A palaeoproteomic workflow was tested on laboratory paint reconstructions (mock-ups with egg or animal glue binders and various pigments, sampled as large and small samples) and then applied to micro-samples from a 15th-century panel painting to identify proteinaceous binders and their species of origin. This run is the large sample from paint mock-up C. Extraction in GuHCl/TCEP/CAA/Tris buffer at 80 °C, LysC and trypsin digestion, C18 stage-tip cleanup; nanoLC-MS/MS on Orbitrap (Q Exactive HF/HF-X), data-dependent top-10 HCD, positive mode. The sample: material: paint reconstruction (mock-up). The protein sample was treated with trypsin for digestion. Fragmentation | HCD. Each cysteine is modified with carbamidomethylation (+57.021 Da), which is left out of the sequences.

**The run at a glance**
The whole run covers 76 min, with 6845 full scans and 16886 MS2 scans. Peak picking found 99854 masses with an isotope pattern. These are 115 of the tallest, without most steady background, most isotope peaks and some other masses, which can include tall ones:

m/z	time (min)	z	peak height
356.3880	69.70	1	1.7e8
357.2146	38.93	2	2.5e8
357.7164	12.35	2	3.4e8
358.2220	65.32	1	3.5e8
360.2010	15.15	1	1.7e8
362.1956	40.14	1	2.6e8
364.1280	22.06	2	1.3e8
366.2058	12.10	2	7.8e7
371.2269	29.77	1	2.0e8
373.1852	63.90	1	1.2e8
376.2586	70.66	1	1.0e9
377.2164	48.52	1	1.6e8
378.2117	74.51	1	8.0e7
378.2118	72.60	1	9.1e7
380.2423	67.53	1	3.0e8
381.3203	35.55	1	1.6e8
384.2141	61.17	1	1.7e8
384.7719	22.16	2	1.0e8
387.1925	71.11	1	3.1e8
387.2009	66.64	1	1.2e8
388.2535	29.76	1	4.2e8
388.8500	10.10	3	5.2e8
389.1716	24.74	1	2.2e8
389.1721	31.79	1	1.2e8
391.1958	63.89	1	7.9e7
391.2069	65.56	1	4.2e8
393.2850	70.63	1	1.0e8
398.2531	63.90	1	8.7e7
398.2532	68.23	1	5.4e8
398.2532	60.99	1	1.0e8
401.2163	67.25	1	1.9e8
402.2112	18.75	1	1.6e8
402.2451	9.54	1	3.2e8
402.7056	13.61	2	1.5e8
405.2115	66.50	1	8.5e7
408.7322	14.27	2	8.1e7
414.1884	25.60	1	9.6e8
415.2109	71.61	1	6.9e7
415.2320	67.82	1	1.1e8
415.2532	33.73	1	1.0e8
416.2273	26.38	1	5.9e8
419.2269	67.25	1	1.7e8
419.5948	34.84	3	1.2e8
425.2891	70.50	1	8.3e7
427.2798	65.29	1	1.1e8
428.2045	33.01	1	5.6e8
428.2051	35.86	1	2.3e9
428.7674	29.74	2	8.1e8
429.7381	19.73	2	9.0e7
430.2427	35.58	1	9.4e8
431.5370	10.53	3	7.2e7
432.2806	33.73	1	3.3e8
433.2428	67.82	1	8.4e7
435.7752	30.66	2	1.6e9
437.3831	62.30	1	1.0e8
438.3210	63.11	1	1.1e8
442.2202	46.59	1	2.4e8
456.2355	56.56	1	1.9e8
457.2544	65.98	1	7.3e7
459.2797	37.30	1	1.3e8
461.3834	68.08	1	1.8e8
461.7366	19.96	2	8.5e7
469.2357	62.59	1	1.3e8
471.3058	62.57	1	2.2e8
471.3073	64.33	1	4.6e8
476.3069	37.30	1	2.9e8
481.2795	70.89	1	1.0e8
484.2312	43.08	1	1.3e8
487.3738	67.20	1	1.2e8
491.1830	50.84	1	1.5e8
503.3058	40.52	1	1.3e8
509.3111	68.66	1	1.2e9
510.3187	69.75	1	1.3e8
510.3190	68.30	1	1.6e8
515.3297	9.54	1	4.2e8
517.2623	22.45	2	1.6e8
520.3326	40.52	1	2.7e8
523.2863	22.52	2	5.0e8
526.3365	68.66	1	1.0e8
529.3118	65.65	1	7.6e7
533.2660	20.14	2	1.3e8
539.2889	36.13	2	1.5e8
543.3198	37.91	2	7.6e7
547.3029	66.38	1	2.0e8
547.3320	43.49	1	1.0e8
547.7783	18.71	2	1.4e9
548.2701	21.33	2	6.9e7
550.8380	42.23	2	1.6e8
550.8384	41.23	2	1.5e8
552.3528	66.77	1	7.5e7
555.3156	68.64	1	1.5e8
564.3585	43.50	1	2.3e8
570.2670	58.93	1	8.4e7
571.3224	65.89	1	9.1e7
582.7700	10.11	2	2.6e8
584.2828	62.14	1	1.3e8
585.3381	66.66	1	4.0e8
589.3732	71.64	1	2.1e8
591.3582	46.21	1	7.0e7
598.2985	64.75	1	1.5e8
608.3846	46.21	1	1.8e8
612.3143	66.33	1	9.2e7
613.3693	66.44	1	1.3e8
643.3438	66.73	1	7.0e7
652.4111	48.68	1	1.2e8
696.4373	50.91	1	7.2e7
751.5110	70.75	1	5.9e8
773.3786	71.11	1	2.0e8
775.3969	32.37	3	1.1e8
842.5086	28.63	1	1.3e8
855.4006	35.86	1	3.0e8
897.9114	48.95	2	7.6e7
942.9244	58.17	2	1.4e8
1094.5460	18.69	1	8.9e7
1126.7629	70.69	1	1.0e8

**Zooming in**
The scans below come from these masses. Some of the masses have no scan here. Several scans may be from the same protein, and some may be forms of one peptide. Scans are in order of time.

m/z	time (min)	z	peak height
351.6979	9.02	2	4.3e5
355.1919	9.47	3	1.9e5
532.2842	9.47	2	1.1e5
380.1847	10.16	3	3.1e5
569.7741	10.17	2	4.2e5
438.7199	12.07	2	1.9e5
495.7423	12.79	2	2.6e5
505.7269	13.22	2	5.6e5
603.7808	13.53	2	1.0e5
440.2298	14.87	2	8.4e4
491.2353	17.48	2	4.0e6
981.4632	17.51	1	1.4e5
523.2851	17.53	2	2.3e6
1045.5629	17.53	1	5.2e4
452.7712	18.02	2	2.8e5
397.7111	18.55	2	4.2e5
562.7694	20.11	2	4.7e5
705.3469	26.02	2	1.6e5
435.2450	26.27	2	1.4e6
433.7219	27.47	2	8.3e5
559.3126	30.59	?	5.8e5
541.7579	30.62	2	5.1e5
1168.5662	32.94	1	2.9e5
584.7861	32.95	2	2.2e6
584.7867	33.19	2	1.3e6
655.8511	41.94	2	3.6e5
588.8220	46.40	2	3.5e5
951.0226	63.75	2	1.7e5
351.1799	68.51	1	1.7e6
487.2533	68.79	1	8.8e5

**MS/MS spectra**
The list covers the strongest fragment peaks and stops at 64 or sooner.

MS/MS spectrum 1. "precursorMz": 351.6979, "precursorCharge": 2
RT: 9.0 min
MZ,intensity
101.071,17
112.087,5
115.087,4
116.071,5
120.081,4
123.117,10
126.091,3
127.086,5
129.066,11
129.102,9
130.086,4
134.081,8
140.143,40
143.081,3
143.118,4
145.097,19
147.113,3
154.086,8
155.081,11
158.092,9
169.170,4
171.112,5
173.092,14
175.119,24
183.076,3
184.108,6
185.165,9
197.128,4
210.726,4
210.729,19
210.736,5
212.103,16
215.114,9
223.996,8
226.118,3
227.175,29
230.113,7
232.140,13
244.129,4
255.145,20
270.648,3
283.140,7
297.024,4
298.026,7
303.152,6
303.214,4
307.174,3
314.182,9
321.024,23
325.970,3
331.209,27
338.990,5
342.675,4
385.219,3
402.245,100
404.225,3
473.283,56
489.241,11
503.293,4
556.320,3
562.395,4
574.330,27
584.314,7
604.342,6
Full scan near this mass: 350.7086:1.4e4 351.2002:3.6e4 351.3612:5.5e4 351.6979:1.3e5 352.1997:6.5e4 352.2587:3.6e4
Hits:
1. GATAAVGR - 99%
Protein: Apolipoprotein B (APOB, A0A8V0XV56, Gallus gallus)
Matched peaks: 175.12 y1 | 232.14 y2 | 331.21 y3 | 402.25 y4 | 473.28 y5 | 574.33 y6 | 129.07 b2 | 230.11 b3 | 158.09 y1-NH3 | 215.11 y2-NH3 | 314.18 y3-NH3 | 385.22 y4-NH3 | 556.32 y6-H2O | 212.10 b3-H2O | 283.14 b4-H2O | 101.07 a2 | 115.09 int(AA-CO) | 143.08 int(AA) | 143.12 int(AV-CO) | 145.10 int(AT-CO) | 155.08 int(AT-H2O) | 171.11 int(AV) | 173.09 int(AT) | 226.12 int(ATA-H2O) | 244.13 int(ATA) | 112.09 Imm-R-NH3

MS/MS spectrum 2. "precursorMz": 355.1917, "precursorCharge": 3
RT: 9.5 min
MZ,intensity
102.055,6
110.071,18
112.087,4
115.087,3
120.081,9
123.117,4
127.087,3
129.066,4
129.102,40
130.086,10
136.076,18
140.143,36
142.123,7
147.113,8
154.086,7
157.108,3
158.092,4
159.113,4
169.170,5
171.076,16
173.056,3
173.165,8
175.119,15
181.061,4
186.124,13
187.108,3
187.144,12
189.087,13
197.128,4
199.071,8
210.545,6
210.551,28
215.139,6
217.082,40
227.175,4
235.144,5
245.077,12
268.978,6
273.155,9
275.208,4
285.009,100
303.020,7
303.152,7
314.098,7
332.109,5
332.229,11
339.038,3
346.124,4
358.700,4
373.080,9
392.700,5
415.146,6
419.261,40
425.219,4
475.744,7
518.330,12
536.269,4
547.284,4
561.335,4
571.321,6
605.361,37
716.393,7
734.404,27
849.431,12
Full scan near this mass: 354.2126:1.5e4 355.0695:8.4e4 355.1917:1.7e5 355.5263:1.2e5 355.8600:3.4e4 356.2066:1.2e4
Hits:
1. ITDESVSGKK - 99%
Protein: Apolipoprotein B (APOB, A0A8V0XV56, Gallus gallus)
Matched peaks: 147.11 y1 | 275.21 y2 | 332.23 y3 | 419.26 y4 | 518.33 y5 | 605.36 y6 | 734.40 y7 | 849.43 y8 | 425.22 y8 2+ | 475.74 y9 2+ | 215.14 b2 | 129.10 y1-H2O | 130.09 y1-NH3 | 716.39 y7-H2O | 358.70 y7-H2O 2+ | 197.13 b2-H2O | 187.14 a2 | 273.16 int(SGK) | 314.10 int(DES-H2O) | 332.11 int(DES) | 346.12 int(TDE) | 102.06 Imm-E

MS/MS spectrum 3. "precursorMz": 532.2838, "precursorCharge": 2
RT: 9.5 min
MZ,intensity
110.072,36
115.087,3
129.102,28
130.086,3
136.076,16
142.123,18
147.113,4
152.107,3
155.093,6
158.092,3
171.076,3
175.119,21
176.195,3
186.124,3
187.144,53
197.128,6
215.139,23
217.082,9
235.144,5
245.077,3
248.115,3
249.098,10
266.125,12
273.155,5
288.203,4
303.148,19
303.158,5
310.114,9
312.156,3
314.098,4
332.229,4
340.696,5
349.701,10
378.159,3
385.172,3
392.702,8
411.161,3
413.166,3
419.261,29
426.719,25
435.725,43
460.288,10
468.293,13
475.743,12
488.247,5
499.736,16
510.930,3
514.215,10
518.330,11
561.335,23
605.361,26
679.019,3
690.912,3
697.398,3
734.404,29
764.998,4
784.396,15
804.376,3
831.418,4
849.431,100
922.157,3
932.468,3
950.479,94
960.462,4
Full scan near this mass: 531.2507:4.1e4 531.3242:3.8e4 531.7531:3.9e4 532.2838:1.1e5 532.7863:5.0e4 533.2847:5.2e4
Same neutral mass as scan 2, in a different charge state and at about the same time. The peaks in common include that scan's y1, y3, y4, y5, y6, y7, y8 and y9 2+.
Hits:
1. ITDESVSGKK - 99%
Protein: Apolipoprotein B (APOB, A0A8V0XV56, Gallus gallus)
Matched peaks: 147.11 y1 | 332.23 y3 | 419.26 y4 | 518.33 y5 | 605.36 y6 | 734.40 y7 | 849.43 y8 | 950.48 y9 | 475.74 y9 2+ | 215.14 b2 | 129.10 y1-H2O | 130.09 y1-NH3 | 831.42 y8-H2O | 932.47 y9-H2O | 197.13 b2-H2O | 312.16 b3-H2O | 187.14 a2 | 186.12 int(GK) | 217.08 int(TD) | 245.08 int(DE) | 273.16 int(SGK)

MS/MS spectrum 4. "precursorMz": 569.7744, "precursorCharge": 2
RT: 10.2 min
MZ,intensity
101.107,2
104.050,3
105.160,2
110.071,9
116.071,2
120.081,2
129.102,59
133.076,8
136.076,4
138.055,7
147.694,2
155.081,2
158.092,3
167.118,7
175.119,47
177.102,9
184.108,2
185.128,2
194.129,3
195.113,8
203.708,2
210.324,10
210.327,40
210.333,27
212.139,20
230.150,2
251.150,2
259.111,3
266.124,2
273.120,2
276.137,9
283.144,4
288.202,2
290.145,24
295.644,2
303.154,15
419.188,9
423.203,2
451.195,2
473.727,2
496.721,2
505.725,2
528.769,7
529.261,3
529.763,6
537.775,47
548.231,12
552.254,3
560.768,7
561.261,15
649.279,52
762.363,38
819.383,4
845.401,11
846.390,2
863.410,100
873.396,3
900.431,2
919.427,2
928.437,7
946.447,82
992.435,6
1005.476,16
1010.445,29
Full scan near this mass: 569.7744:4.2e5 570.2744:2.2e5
Hits:
1. KM[Oxidation]TITEEDR - 99%
Protein: Apolipoprotein B (APOB, A0A8V0XV56, Gallus gallus)
Matched peaks: 175.12 y1 | 290.15 y2 | 419.19 y3 | 548.23 y4 | 649.28 y5 | 762.36 y6 | 863.41 y7 | 1010.45 y8 | 505.73 y8 2+ | 276.14 b2 | 158.09 y1-NH3 | 273.12 y2-NH3 | 845.40 y7-H2O | 846.39 y7-NH3 | 423.20 y7-H2O 2+ | 946.45 y8-CH4SO | 992.44 y8-H2O | 473.73 y8-CH4SO 2+ | 496.72 y8-H2O 2+ | 212.14 b2-CH4SO | 259.11 b2-NH3 | 900.43 b8-CH4SO | 101.11 a1 | 537.78 precursor-CH4SO 2+ | 560.77 precursor-H2O 2+ | 561.26 precursor-NH3 2+

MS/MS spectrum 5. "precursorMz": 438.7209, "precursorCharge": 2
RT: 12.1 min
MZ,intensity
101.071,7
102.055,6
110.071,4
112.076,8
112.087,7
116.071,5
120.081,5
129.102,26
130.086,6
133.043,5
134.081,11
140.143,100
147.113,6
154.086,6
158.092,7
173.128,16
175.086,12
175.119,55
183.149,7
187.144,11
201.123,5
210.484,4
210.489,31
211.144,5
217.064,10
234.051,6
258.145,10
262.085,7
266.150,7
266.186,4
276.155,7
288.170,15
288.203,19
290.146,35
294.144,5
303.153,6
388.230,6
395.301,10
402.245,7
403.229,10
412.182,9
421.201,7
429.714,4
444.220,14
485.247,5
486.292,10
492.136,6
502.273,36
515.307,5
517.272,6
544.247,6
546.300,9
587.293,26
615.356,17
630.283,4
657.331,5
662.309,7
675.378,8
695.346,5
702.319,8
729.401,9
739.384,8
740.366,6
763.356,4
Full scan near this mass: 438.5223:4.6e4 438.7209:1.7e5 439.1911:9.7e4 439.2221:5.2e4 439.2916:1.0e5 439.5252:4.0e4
Hits:
1. M[Oxidation]NINNVR - 99%
Protein: Apolipoprotein B (APOB, A0A8V0XV56, Gallus gallus)
Matched peaks: 175.12 y1 | 388.23 y3 | 502.27 y4 | 615.36 y5 | 729.40 y6 | 262.09 b2 | 702.32 b6 | 158.09 y1-NH3 | 485.25 y4-NH3 | 429.71 precursor-H2O 2+ | 112.09 Imm-R-NH3

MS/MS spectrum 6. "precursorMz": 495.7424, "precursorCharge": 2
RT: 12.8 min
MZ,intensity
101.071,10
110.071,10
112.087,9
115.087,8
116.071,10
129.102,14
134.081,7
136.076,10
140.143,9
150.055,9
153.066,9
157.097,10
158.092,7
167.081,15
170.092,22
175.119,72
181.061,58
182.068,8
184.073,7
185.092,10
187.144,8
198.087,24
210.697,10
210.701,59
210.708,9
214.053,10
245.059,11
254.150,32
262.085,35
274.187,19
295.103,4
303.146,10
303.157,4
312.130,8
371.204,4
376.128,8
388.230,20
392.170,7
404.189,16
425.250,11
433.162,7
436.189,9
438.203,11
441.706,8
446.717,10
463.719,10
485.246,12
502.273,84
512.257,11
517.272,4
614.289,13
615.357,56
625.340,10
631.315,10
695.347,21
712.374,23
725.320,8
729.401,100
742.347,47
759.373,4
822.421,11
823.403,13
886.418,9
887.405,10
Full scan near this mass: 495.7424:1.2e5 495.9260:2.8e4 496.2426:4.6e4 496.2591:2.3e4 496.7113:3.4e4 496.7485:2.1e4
Against scan 5, this peptide measures about 114.04 Da heavier. Recurring here: scan 5's y1, y3, y4, y5 and y6. Shifted by that mass: scan 5's b2 to 376.13 (b3 here).
Hits:
1. NM[Oxidation]NINNVR - 99%
Protein: Apolipoprotein B (APOB, A0A8V0XV56, Gallus gallus)
Matched peaks: 175.12 y1 | 274.19 y2 | 388.23 y3 | 502.27 y4 | 615.36 y5 | 729.40 y6 | 262.09 b2 | 376.13 b3 | 158.09 y1-NH3 | 371.20 y3-NH3 | 485.25 y4-NH3 | 712.37 y6-NH3 | 198.09 b2-CH4SO | 245.06 b2-NH3 | 312.13 b3-CH4SO | 112.09 Imm-R-NH3

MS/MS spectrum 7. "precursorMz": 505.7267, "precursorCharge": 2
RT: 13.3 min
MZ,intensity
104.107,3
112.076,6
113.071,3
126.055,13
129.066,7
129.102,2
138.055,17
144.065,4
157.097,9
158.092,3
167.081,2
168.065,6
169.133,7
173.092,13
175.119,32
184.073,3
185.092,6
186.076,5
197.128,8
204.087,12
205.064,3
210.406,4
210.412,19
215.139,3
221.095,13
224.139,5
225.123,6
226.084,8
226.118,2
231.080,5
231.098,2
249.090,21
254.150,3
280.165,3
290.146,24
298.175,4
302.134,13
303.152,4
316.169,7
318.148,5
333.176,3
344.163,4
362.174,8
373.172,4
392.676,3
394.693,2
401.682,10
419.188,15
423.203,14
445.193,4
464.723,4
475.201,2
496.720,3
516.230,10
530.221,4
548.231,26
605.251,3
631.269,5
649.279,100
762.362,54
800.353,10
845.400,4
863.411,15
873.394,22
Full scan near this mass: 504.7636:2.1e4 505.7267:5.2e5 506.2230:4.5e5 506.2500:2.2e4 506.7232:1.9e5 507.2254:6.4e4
Relative to scan 4, the neutral mass is about 128.10 Da lighter. Recurring here: that scan's y1, y2, y3, y4, y5, y6 and y7.
Hits:
1. M[Oxidation]TITEEDR - 99%
Protein: Apolipoprotein B (APOB, A0A8V0XV56, Gallus gallus)
Matched peaks: 175.12 y1 | 290.15 y2 | 419.19 y3 | 548.23 y4 | 649.28 y5 | 762.36 y6 | 863.41 y7 | 249.09 b2 | 362.17 b3 | 158.09 y1-NH3 | 530.22 y4-H2O | 631.27 y5-H2O | 373.17 y6-NH3 2+ | 845.40 y7-H2O | 423.20 y7-H2O 2+ | 185.09 b2-CH4SO | 231.08 b2-H2O | 298.18 b3-CH4SO | 344.16 b3-H2O | 221.10 a2 | 496.72 precursor-H2O 2+ | 197.13 int(TI-H2O) | 215.14 int(TI) | 231.10 int(TE)

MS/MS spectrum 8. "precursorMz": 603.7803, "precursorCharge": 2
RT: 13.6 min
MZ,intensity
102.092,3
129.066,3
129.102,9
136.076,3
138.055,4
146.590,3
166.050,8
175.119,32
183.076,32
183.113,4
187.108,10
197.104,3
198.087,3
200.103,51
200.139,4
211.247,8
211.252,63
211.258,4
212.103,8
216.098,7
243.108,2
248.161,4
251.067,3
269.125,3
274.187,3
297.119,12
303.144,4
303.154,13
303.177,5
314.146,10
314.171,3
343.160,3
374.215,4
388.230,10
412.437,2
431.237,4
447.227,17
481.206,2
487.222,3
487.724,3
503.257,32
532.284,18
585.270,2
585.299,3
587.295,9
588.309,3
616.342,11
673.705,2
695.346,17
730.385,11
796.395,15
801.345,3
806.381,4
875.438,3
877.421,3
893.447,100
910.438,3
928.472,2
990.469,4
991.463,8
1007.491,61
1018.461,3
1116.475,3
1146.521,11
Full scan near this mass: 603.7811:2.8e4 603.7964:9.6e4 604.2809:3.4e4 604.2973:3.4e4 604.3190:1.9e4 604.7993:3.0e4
Compared with scan 6, the neutral mass is about 216.08 Da heavier. Shared peaks include scan 6's y1, y2 and y3.
Hits:
1. TNNM[Oxidation]NIN[Deamidated]NVR - 98%
Protein: Apolipoprotein B (APOB, A0A8V0XV56, Gallus gallus)
Matched peaks: 175.12 y1 | 274.19 y2 | 388.23 y3 | 503.26 y4 | 616.34 y5 | 730.39 y6 | 877.42 y7 | 991.46 y8 | 216.10 b2 | 487.72 y8-NH3 2+ | 198.09 b2-H2O

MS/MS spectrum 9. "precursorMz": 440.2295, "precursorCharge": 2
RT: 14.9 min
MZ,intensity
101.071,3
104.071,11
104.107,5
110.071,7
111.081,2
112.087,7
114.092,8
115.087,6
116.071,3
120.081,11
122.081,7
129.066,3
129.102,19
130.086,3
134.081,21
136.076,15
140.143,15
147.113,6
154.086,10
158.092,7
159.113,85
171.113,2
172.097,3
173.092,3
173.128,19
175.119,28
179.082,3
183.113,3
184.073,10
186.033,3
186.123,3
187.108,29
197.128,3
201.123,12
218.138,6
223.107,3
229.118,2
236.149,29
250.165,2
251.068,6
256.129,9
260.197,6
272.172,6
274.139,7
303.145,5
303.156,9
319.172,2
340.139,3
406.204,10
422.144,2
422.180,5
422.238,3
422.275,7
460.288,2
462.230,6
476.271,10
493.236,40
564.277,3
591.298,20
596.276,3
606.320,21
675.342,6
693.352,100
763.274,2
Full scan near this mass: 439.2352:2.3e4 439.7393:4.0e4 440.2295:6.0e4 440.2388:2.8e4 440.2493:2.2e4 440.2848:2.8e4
Hits:
1. SVSLSSSGR - 99%
Protein: Apolipoprotein B (APOB, A0A8V0XV56, Gallus gallus)
Matched peaks: 175.12 y1 | 319.17 y3 | 406.20 y4 | 493.24 y5 | 606.32 y6 | 693.35 y7 | 187.11 b2 | 274.14 b3 | 158.09 y1-NH3 | 675.34 y7-H2O | 256.13 b3-H2O | 159.11 a2 | 173.13 int(SL-CO) | 183.11 int(SL-H2O) | 201.12 int(SL) | 112.09 Imm-R-NH3

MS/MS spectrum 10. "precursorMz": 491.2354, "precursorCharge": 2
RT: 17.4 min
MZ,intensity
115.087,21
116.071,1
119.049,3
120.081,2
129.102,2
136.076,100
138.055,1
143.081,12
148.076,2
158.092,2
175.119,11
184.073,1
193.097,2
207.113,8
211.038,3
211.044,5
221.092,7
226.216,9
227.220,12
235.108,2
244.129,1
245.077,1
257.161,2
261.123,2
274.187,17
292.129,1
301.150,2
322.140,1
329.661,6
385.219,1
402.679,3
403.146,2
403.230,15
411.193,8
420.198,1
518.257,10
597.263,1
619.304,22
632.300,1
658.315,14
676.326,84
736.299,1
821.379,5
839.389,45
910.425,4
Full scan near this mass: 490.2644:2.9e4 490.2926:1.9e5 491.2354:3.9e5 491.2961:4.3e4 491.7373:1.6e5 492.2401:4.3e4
Hits:
1. AAYGTDEVR - 99%
Protein: Apolipoprotein B (APOB, A0A8V0XV56, Gallus gallus)
Matched peaks: 175.12 y1 | 274.19 y2 | 403.23 y3 | 518.26 y4 | 619.30 y5 | 676.33 y6 | 839.39 y7 | 420.20 y7 2+ | 910.43 y8 | 143.08 b2 | 158.09 y1-NH3 | 257.16 y2-NH3 | 385.22 y3-H2O | 301.15 y5-H2O 2+ | 658.32 y6-H2O | 329.66 y6-H2O 2+ | 821.38 y7-H2O | 411.19 y7-H2O 2+ | 115.09 a2 | 193.10 int(YG-CO) | 207.11 int(AY-CO) | 221.09 int(YG) | 235.11 int(AY) | 245.08 int(DE) | 292.13 int(AYG) | 322.14 int(YGT) | 403.15 int(GTDE) | 136.08 Imm-Y

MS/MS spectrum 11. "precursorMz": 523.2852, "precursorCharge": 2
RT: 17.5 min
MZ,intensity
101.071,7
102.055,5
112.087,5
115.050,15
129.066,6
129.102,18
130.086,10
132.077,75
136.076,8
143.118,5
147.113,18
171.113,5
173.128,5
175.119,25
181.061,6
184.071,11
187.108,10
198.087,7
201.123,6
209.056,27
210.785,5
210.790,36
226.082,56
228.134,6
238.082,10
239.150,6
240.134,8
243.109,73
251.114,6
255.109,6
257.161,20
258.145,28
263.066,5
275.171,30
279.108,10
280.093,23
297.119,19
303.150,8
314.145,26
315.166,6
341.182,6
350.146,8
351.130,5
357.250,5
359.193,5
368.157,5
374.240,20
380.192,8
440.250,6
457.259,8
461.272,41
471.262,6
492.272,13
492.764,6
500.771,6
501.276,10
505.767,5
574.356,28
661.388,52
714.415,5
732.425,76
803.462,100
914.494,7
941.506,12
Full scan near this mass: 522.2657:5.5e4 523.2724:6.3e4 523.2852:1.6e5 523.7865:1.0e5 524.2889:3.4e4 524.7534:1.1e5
Hits:
1. NQAASLSVQK - 99%
Protein: Apolipoprotein B (APOB, A0A8V0XV56, Gallus gallus)
Matched peaks: 147.11 y1 | 275.17 y2 | 374.24 y3 | 461.27 y4 | 574.36 y5 | 661.39 y6 | 732.43 y7 | 803.46 y8 | 243.11 b2 | 314.15 b3 | 129.10 y1-H2O | 130.09 y1-NH3 | 257.16 y2-H2O | 258.15 y2-NH3 | 714.42 y7-H2O | 914.49 y9-NH3 | 457.26 y9-H2O 2+ | 226.08 b2-NH3 | 297.12 b3-NH3 | 368.16 b4-NH3 | 173.13 int(SL-CO) | 187.11 int(SV) | 201.12 int(SL) | 228.13 int(VQ) | 315.17 int(SVQ) | 359.19 int(ASLS) | 101.07 Imm-Q

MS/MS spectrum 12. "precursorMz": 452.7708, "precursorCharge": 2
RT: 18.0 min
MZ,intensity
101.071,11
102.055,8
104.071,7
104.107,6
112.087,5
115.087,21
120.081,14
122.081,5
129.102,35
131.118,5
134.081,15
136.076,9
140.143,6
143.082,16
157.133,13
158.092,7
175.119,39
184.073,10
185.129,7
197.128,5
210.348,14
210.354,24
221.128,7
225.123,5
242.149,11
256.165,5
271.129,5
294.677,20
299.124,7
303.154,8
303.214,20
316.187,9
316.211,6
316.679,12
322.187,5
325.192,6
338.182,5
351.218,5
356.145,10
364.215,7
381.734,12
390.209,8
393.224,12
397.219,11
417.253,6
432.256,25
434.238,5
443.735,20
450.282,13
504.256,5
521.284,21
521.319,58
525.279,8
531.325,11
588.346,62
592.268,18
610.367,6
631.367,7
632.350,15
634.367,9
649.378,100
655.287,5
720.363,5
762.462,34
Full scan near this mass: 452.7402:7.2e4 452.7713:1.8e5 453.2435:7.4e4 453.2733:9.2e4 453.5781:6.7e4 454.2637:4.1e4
Hits: no reliable match

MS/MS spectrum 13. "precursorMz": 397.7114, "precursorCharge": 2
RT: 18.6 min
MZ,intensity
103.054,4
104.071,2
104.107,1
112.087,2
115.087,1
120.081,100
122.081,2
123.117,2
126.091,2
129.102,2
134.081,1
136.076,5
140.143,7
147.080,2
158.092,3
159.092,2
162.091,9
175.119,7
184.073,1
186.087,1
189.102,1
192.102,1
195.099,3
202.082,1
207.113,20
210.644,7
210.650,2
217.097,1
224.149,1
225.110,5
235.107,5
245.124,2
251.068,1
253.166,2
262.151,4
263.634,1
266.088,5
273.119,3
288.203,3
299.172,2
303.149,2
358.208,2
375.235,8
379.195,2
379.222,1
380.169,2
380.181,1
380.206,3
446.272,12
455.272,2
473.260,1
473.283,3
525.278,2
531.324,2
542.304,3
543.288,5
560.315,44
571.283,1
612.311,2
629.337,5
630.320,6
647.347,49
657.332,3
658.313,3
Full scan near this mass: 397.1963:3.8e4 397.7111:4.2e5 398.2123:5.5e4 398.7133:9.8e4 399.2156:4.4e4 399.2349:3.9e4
Hits:
1. FSNALRS - 99%
Protein: Apolipoprotein B (APOB, A0A8V0XV56, Gallus gallus)
Matched peaks: 262.15 y2 | 375.24 y3 | 446.27 y4 | 560.32 y5 | 647.35 y6 | 235.11 b2 | 245.12 y2-NH3 | 358.21 y3-NH3 | 542.30 y5-H2O | 543.29 y5-NH3 | 629.34 y6-H2O | 630.32 y6-NH3 | 217.10 b2-H2O | 207.11 a2 | 158.09 int(NA-CO) | 184.07 int(SN-H2O) | 186.09 int(NA) | 202.08 int(SN) | 273.12 int(SNA) | 299.17 int(NAL) | 455.27 int(NALR) | 112.09 Imm-R-NH3 | 120.08 Imm-F

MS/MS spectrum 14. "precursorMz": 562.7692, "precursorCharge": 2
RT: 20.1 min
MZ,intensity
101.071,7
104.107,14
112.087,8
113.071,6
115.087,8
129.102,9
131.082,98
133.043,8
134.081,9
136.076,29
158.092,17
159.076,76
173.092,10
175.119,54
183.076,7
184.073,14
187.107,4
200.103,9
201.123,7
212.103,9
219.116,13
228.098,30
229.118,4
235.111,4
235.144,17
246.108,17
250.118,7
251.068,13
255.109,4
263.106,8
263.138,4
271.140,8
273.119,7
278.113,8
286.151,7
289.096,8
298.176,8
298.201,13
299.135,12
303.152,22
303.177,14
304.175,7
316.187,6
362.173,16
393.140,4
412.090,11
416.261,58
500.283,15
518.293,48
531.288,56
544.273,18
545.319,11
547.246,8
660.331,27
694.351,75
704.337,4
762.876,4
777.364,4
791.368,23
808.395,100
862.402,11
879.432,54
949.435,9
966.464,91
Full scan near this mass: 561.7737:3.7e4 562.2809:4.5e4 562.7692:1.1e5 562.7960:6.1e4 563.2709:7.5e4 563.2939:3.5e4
Hits:
1. SASANYDLQR - 99%
Protein: Apolipoprotein B (APOB, A0A8V0XV56, Gallus gallus)
Matched peaks: 175.12 y1 | 303.18 y2 | 416.26 y3 | 531.29 y4 | 694.35 y5 | 808.40 y6 | 879.43 y7 | 966.46 y8 | 159.08 b2 | 246.11 b3 | 158.09 y1-NH3 | 286.15 y2-NH3 | 791.37 y6-NH3 | 862.40 y7-NH3 | 949.44 y8-NH3 | 228.10 b3-H2O | 299.14 b4-H2O | 131.08 a2 | 201.12 int(DL-CO) | 229.12 int(DL) | 250.12 int(NY-CO) | 255.11 int(SAN-H2O) | 273.12 int(SAN) | 278.11 int(NY) | 393.14 int(NYD) | 101.07 Imm-Q | 112.09 Imm-R-NH3 | 136.08 Imm-Y

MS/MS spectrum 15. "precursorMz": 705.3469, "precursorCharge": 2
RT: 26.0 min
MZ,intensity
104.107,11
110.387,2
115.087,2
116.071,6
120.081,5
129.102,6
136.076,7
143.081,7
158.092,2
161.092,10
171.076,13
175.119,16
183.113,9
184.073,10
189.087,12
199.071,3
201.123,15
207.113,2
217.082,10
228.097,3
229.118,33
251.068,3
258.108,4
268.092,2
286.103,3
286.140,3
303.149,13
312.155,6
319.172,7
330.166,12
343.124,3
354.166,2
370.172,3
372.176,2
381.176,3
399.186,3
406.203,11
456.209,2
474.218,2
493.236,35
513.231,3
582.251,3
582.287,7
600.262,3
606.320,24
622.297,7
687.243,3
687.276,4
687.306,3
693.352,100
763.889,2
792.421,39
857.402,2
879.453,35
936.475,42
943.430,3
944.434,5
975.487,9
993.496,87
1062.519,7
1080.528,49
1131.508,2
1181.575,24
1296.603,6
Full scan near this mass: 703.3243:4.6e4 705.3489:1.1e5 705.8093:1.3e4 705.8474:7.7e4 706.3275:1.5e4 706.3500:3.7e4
Relative to scan 9, this peptide measures about 530.23 Da heavier. Recurring here: scan 9's y1, y3, y4, y5, y6 and y7.
Hits:
1. LDTSGGSVSLSSSGR - 99%
Protein: Apolipoprotein B (APOB, A0A8V0XV56, Gallus gallus)
Matched peaks: 175.12 y1 | 319.17 y3 | 406.20 y4 | 493.24 y5 | 606.32 y6 | 693.35 y7 | 792.42 y8 | 879.45 y9 | 936.48 y10 | 993.50 y11 | 1080.53 y12 | 1181.58 y13 | 1296.60 y14 | 229.12 b2 | 330.17 b3 | 474.22 b5 | 158.09 y1-NH3 | 975.49 y11-H2O | 1062.52 y12-H2O | 582.29 y13-H2O 2+ | 312.16 b3-H2O | 399.19 b4-H2O | 456.21 b5-H2O | 513.23 b6-H2O | 600.26 b7-H2O | 201.12 a2 | 161.09 int(TS-CO) | 171.08 int(TS-H2O) | 189.09 int(TS) | 199.07 int(DT-H2O) | 217.08 int(DT)

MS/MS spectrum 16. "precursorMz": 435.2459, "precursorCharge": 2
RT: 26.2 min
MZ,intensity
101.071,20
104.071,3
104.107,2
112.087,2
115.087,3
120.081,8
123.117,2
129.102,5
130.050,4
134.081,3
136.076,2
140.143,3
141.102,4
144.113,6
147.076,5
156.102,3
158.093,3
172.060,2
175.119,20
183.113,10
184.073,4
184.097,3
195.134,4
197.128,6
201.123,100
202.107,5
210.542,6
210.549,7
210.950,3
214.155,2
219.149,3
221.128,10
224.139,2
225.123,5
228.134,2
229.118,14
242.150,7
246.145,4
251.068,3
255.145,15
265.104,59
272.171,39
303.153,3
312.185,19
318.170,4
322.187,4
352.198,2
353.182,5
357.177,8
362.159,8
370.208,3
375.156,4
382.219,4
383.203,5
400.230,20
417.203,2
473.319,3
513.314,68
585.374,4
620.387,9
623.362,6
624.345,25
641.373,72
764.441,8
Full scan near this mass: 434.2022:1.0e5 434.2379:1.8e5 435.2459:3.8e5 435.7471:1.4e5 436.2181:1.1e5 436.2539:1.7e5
Hits:
1. DLQLQPR - 99%
Protein: Apolipoprotein B (APOB, A0A8V0XV56, Gallus gallus)
Matched peaks: 175.12 y1 | 272.17 y2 | 400.23 y3 | 513.31 y4 | 641.37 y5 | 229.12 b2 | 357.18 b3 | 158.09 y1-NH3 | 255.15 y2-NH3 | 382.22 y3-H2O | 383.20 y3-NH3 | 624.35 y5-NH3 | 201.12 a2 | 214.16 int(LQ-CO) | 242.15 int(LQ) | 370.21 int(QLQ) | 101.07 Imm-Q | 112.09 Imm-R-NH3

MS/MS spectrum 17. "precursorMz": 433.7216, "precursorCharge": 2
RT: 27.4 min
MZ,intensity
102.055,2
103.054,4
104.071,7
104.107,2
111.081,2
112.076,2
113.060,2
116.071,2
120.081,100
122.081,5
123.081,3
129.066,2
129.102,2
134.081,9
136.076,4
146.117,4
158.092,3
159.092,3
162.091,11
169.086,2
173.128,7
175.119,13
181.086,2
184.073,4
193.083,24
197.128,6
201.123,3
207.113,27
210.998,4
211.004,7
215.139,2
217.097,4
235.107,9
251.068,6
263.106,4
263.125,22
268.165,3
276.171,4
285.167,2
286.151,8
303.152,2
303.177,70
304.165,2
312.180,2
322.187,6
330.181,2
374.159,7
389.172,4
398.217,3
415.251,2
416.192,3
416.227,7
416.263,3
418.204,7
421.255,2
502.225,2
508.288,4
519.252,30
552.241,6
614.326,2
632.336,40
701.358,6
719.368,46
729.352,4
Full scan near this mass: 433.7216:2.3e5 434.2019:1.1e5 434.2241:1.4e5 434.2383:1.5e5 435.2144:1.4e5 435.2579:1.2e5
Hits:
1. FSLTDQR - 99%
Protein: Apolipoprotein B (APOB, A0A8V0XV56, Gallus gallus)
Matched peaks: 175.12 y1 | 303.18 y2 | 418.20 y3 | 519.25 y4 | 632.34 y5 | 719.37 y6 | 235.11 b2 | 158.09 y1-NH3 | 285.17 y2-H2O | 286.15 y2-NH3 | 502.23 y4-NH3 | 614.33 y5-H2O | 701.36 y6-H2O | 217.10 b2-H2O | 330.18 b3-H2O | 207.11 a2 | 173.13 int(SL-CO) | 197.13 int(LT-H2O) | 201.12 int(SL) | 215.14 int(LT) | 120.08 Imm-F

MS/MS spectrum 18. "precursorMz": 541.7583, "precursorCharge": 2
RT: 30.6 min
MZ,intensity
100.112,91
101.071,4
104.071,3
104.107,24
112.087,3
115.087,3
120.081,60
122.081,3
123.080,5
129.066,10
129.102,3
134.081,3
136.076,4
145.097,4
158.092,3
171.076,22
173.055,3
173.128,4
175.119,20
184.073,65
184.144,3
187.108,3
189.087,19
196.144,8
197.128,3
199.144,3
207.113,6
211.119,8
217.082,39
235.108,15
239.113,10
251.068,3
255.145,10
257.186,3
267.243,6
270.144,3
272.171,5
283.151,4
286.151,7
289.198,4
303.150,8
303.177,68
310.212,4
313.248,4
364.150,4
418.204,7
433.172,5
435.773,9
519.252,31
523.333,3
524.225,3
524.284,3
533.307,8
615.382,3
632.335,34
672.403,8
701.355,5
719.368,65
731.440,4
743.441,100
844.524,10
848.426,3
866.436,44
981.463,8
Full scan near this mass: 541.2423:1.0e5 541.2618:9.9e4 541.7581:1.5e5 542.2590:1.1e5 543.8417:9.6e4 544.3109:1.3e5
Compared with scan 17, the neutral mass is about 216.07 Da heavier. Recurring here: that scan's y1, y2, y3, y4, y5 and y6.
Hits:
1. TDFSLTDQR - 99%
Protein: Apolipoprotein B (APOB, A0A8V0XV56, Gallus gallus)
Matched peaks: 175.12 y1 | 303.18 y2 | 418.20 y3 | 519.25 y4 | 632.34 y5 | 719.37 y6 | 866.44 y7 | 981.46 y8 | 217.08 b2 | 364.15 b3 | 158.09 y1-NH3 | 286.15 y2-NH3 | 701.36 y6-H2O | 848.43 y7-H2O | 433.17 b4-H2O | 189.09 a2 | 207.11 int(FS-CO) | 235.11 int(FS) | 101.07 Imm-Q | 112.09 Imm-R-NH3 | 120.08 Imm-F

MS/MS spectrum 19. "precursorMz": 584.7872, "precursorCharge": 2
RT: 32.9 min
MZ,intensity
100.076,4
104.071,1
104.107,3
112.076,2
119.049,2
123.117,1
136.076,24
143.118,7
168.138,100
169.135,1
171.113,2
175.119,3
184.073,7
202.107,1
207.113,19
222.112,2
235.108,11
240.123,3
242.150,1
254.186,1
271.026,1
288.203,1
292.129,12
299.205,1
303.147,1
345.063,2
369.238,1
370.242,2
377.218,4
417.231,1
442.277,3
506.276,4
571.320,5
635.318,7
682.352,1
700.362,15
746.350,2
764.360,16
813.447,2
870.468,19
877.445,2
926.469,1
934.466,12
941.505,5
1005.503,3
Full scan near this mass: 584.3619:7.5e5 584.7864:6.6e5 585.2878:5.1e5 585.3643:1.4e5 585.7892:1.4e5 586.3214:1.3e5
Hits:
1. YAGIEEAM[Oxidation]LR - 99%
Protein: Apolipoprotein B (APOB, A0A8V0XV56, Gallus gallus)
Matched peaks: 175.12 y1 | 288.20 y2 | 506.28 y4 | 635.32 y5 | 764.36 y6 | 877.45 y7 | 934.47 y8 | 1005.50 y9 | 235.11 b2 | 292.13 b3 | 417.23 y3-H2O | 442.28 y4-CH4SO | 571.32 y5-CH4SO | 700.36 y6-CH4SO | 746.35 y6-H2O | 813.45 y7-CH4SO | 870.47 y8-CH4SO | 941.51 y9-CH4SO | 207.11 a2 | 242.15 int(AGI) | 136.08 Imm-Y

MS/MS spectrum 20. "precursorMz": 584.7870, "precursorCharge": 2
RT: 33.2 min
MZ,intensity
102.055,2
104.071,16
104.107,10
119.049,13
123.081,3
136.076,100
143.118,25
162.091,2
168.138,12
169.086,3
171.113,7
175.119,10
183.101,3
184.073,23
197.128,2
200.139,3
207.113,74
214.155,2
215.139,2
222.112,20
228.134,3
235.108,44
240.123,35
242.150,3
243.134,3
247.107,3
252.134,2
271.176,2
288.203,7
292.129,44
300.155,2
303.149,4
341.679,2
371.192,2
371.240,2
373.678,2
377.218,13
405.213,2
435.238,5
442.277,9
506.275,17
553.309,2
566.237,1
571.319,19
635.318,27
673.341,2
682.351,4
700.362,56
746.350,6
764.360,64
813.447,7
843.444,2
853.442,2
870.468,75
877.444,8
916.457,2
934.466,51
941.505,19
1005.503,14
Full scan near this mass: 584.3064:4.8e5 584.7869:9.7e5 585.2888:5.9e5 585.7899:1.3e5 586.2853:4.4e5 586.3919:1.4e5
Same precursor as scan 19 and at about the same time. The peaks in common include scan 19's y1, y2, y4, y5, y6, y7, y8 and y9.
Hits:
1. YAGIEEAM[Oxidation]LR - 99%
Protein: Apolipoprotein B (APOB, A0A8V0XV56, Gallus gallus)
Matched peaks: 175.12 y1 | 288.20 y2 | 435.24 y3 | 506.28 y4 | 635.32 y5 | 764.36 y6 | 877.44 y7 | 934.47 y8 | 1005.50 y9 | 235.11 b2 | 292.13 b3 | 405.21 b4 | 271.18 y2-NH3 | 371.24 y3-CH4SO | 442.28 y4-CH4SO | 571.32 y5-CH4SO | 700.36 y6-CH4SO | 746.35 y6-H2O | 373.68 y6-H2O 2+ | 813.45 y7-CH4SO | 870.47 y8-CH4SO | 916.46 y8-H2O | 941.51 y9-CH4SO | 207.11 a2 | 377.22 a4 | 143.12 int(GI-CO) | 171.11 int(GI) | 215.14 int(IE-CO) | 242.15 int(AGI) | 243.13 int(IE) | 300.16 int(GIE) | 371.19 int(AGIE) | 102.06 Imm-E | 136.08 Imm-Y

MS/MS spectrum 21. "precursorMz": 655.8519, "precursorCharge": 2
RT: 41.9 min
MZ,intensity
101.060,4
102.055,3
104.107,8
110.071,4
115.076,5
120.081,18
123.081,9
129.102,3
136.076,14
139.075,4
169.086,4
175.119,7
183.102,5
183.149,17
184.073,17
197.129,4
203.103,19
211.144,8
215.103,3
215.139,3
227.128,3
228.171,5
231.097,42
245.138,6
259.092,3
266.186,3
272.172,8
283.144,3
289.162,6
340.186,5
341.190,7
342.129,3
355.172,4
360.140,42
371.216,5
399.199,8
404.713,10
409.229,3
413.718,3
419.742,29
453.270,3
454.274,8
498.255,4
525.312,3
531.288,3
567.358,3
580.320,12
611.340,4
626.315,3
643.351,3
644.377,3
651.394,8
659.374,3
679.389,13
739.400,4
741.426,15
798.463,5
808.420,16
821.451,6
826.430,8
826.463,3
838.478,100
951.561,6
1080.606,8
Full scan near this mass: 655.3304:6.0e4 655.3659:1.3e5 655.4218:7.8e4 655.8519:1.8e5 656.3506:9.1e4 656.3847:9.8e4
Hits:
1. TEEIPPLIENR - 99%
Protein: Apolipoprotein B (APOB, A0A8V0XV56, Gallus gallus)
Matched peaks: 175.12 y1 | 289.16 y2 | 531.29 y4 | 644.38 y5 | 741.43 y6 | 371.22 y6 2+ | 838.48 y7 | 419.74 y7 2+ | 951.56 y8 | 1080.61 y9 | 231.10 b2 | 360.14 b3 | 821.45 y7-NH3 | 342.13 b3-H2O | 203.10 a2 | 183.15 int(IP-CO) | 211.14 int(IP) | 259.09 int(EE) | 340.19 int(EIP) | 453.27 int(PLIE) | 102.06 Imm-E

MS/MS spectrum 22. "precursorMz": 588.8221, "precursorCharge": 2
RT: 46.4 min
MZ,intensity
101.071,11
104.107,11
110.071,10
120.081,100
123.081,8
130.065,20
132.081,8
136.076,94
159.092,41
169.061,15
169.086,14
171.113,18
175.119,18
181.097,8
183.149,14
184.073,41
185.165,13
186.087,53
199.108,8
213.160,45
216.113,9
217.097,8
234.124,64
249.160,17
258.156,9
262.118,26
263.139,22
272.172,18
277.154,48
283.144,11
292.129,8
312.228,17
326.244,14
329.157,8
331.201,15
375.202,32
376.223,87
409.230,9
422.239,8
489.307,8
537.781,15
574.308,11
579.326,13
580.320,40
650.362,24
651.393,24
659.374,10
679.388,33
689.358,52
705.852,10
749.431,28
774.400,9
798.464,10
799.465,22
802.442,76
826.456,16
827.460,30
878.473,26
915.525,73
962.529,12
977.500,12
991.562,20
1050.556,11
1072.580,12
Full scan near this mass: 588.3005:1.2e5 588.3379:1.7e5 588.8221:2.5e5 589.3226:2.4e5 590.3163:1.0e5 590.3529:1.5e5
Hits:
1. GQLEVASVFAR - 99%
Protein: Apolipoprotein B (APOB, A0A8V0XV56, Gallus gallus)
Matched peaks: 175.12 y1 | 579.33 y5 | 650.36 y6 | 749.43 y7 | 878.47 y8 | 991.56 y9 | 186.09 b2 | 169.06 b2-NH3 | 101.07 Imm-Q | 120.08 Imm-F

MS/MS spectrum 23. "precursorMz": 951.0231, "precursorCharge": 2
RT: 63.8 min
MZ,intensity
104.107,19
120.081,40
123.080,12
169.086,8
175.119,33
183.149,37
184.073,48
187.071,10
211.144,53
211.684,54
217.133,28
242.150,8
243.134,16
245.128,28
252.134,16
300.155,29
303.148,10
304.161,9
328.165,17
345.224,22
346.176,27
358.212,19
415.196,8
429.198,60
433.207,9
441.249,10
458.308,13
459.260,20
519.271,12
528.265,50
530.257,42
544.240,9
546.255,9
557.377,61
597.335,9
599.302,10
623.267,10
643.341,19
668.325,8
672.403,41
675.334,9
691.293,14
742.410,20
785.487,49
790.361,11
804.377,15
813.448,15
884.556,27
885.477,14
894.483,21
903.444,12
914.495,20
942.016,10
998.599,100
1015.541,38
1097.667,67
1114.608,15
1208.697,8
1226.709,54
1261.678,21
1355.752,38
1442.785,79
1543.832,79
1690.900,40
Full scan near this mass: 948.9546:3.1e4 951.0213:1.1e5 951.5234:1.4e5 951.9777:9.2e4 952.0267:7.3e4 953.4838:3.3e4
Hits:
1. LPFTSEEVNVIDVLGLR - 99%
Protein: Apolipoprotein B (APOB, A0A8V0XV56, Gallus gallus)
Matched peaks: 175.12 y1 | 345.22 y3 | 458.31 y4 | 557.38 y5 | 672.40 y6 | 785.49 y7 | 884.56 y8 | 998.60 y9 | 1097.67 y10 | 1226.71 y11 | 1355.75 y12 | 1442.79 y13 | 1543.83 y14 | 1690.90 y15 | 894.48 y16 2+ | 211.14 b2 | 358.21 b3 | 459.26 b4 | 675.33 b6 | 804.38 b7 | 903.44 b8 | 1208.70 y11-H2O | 885.48 y16-H2O 2+ | 441.25 b4-H2O | 183.15 a2 | 942.02 precursor-H2O 2+ | 217.13 int(PF-CO) | 245.13 int(PF) | 328.17 int(PFT-H2O) | 346.18 int(PFT) | 433.21 int(PFTS) | 691.29 int(PFTSEE) | 120.08 Imm-F

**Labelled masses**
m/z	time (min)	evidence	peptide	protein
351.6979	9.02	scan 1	GATAAVGR	APOB
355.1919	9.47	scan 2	ITDESVSGKK	APOB
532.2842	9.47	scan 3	ITDESVSGKK	APOB
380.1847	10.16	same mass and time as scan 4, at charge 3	KM[Oxidation]TITEEDR	APOB
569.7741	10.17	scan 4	KM[Oxidation]TITEEDR	APOB
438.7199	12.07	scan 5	M[Oxidation]NINNVR	APOB
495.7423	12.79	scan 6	NM[Oxidation]NINNVR	APOB
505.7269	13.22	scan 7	M[Oxidation]TITEEDR	APOB
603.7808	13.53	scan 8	TNNM[Oxidation]NIN[Deamidated]NVR	APOB
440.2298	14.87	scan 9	SVSLSSSGR	APOB
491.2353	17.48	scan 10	AAYGTDEVR	APOB
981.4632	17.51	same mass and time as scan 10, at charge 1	AAYGTDEVR	APOB
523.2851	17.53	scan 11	NQAASLSVQK	APOB
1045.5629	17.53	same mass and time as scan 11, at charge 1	NQAASLSVQK	APOB
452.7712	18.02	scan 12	unknown	-
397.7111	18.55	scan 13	FSNALRS	APOB
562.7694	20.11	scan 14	SASANYDLQR	APOB
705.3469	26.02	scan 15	LDTSGGSVSLSSSGR	APOB
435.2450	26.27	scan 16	DLQLQPR	APOB
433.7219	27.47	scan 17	FSLTDQR	APOB
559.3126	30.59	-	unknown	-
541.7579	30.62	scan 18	TDFSLTDQR	APOB
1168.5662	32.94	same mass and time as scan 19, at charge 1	YAGIEEAM[Oxidation]LR	APOB
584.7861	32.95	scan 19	YAGIEEAM[Oxidation]LR	APOB
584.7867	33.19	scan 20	YAGIEEAM[Oxidation]LR	APOB
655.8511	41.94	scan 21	TEEIPPLIENR	APOB
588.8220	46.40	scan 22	GQLEVASVFAR	APOB
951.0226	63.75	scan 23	LPFTSEEVNVIDVLGLR	APOB
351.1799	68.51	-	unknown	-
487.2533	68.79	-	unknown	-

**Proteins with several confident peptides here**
- Scans 1, 2, 3, 4, 5, 6, 7, 8, 9, 10, 11, 13, 14, 15, 16, 17, 18, 19, 20, 21, 22 and 23: 20 peptides of Apolipoprotein B (APOB, A0A8V0XV56, Gallus gallus). These scans cover residues 508-517, 525-533, 942-952, 1007-1016, 1071-1080, 1104-1113, 1173-1180, 1468-1477, 1480-1490, 1620-1628, 1667-1681, 1777-1783, 1821-1829, 1884-1890 and 2018-2034 of its 4631 residues.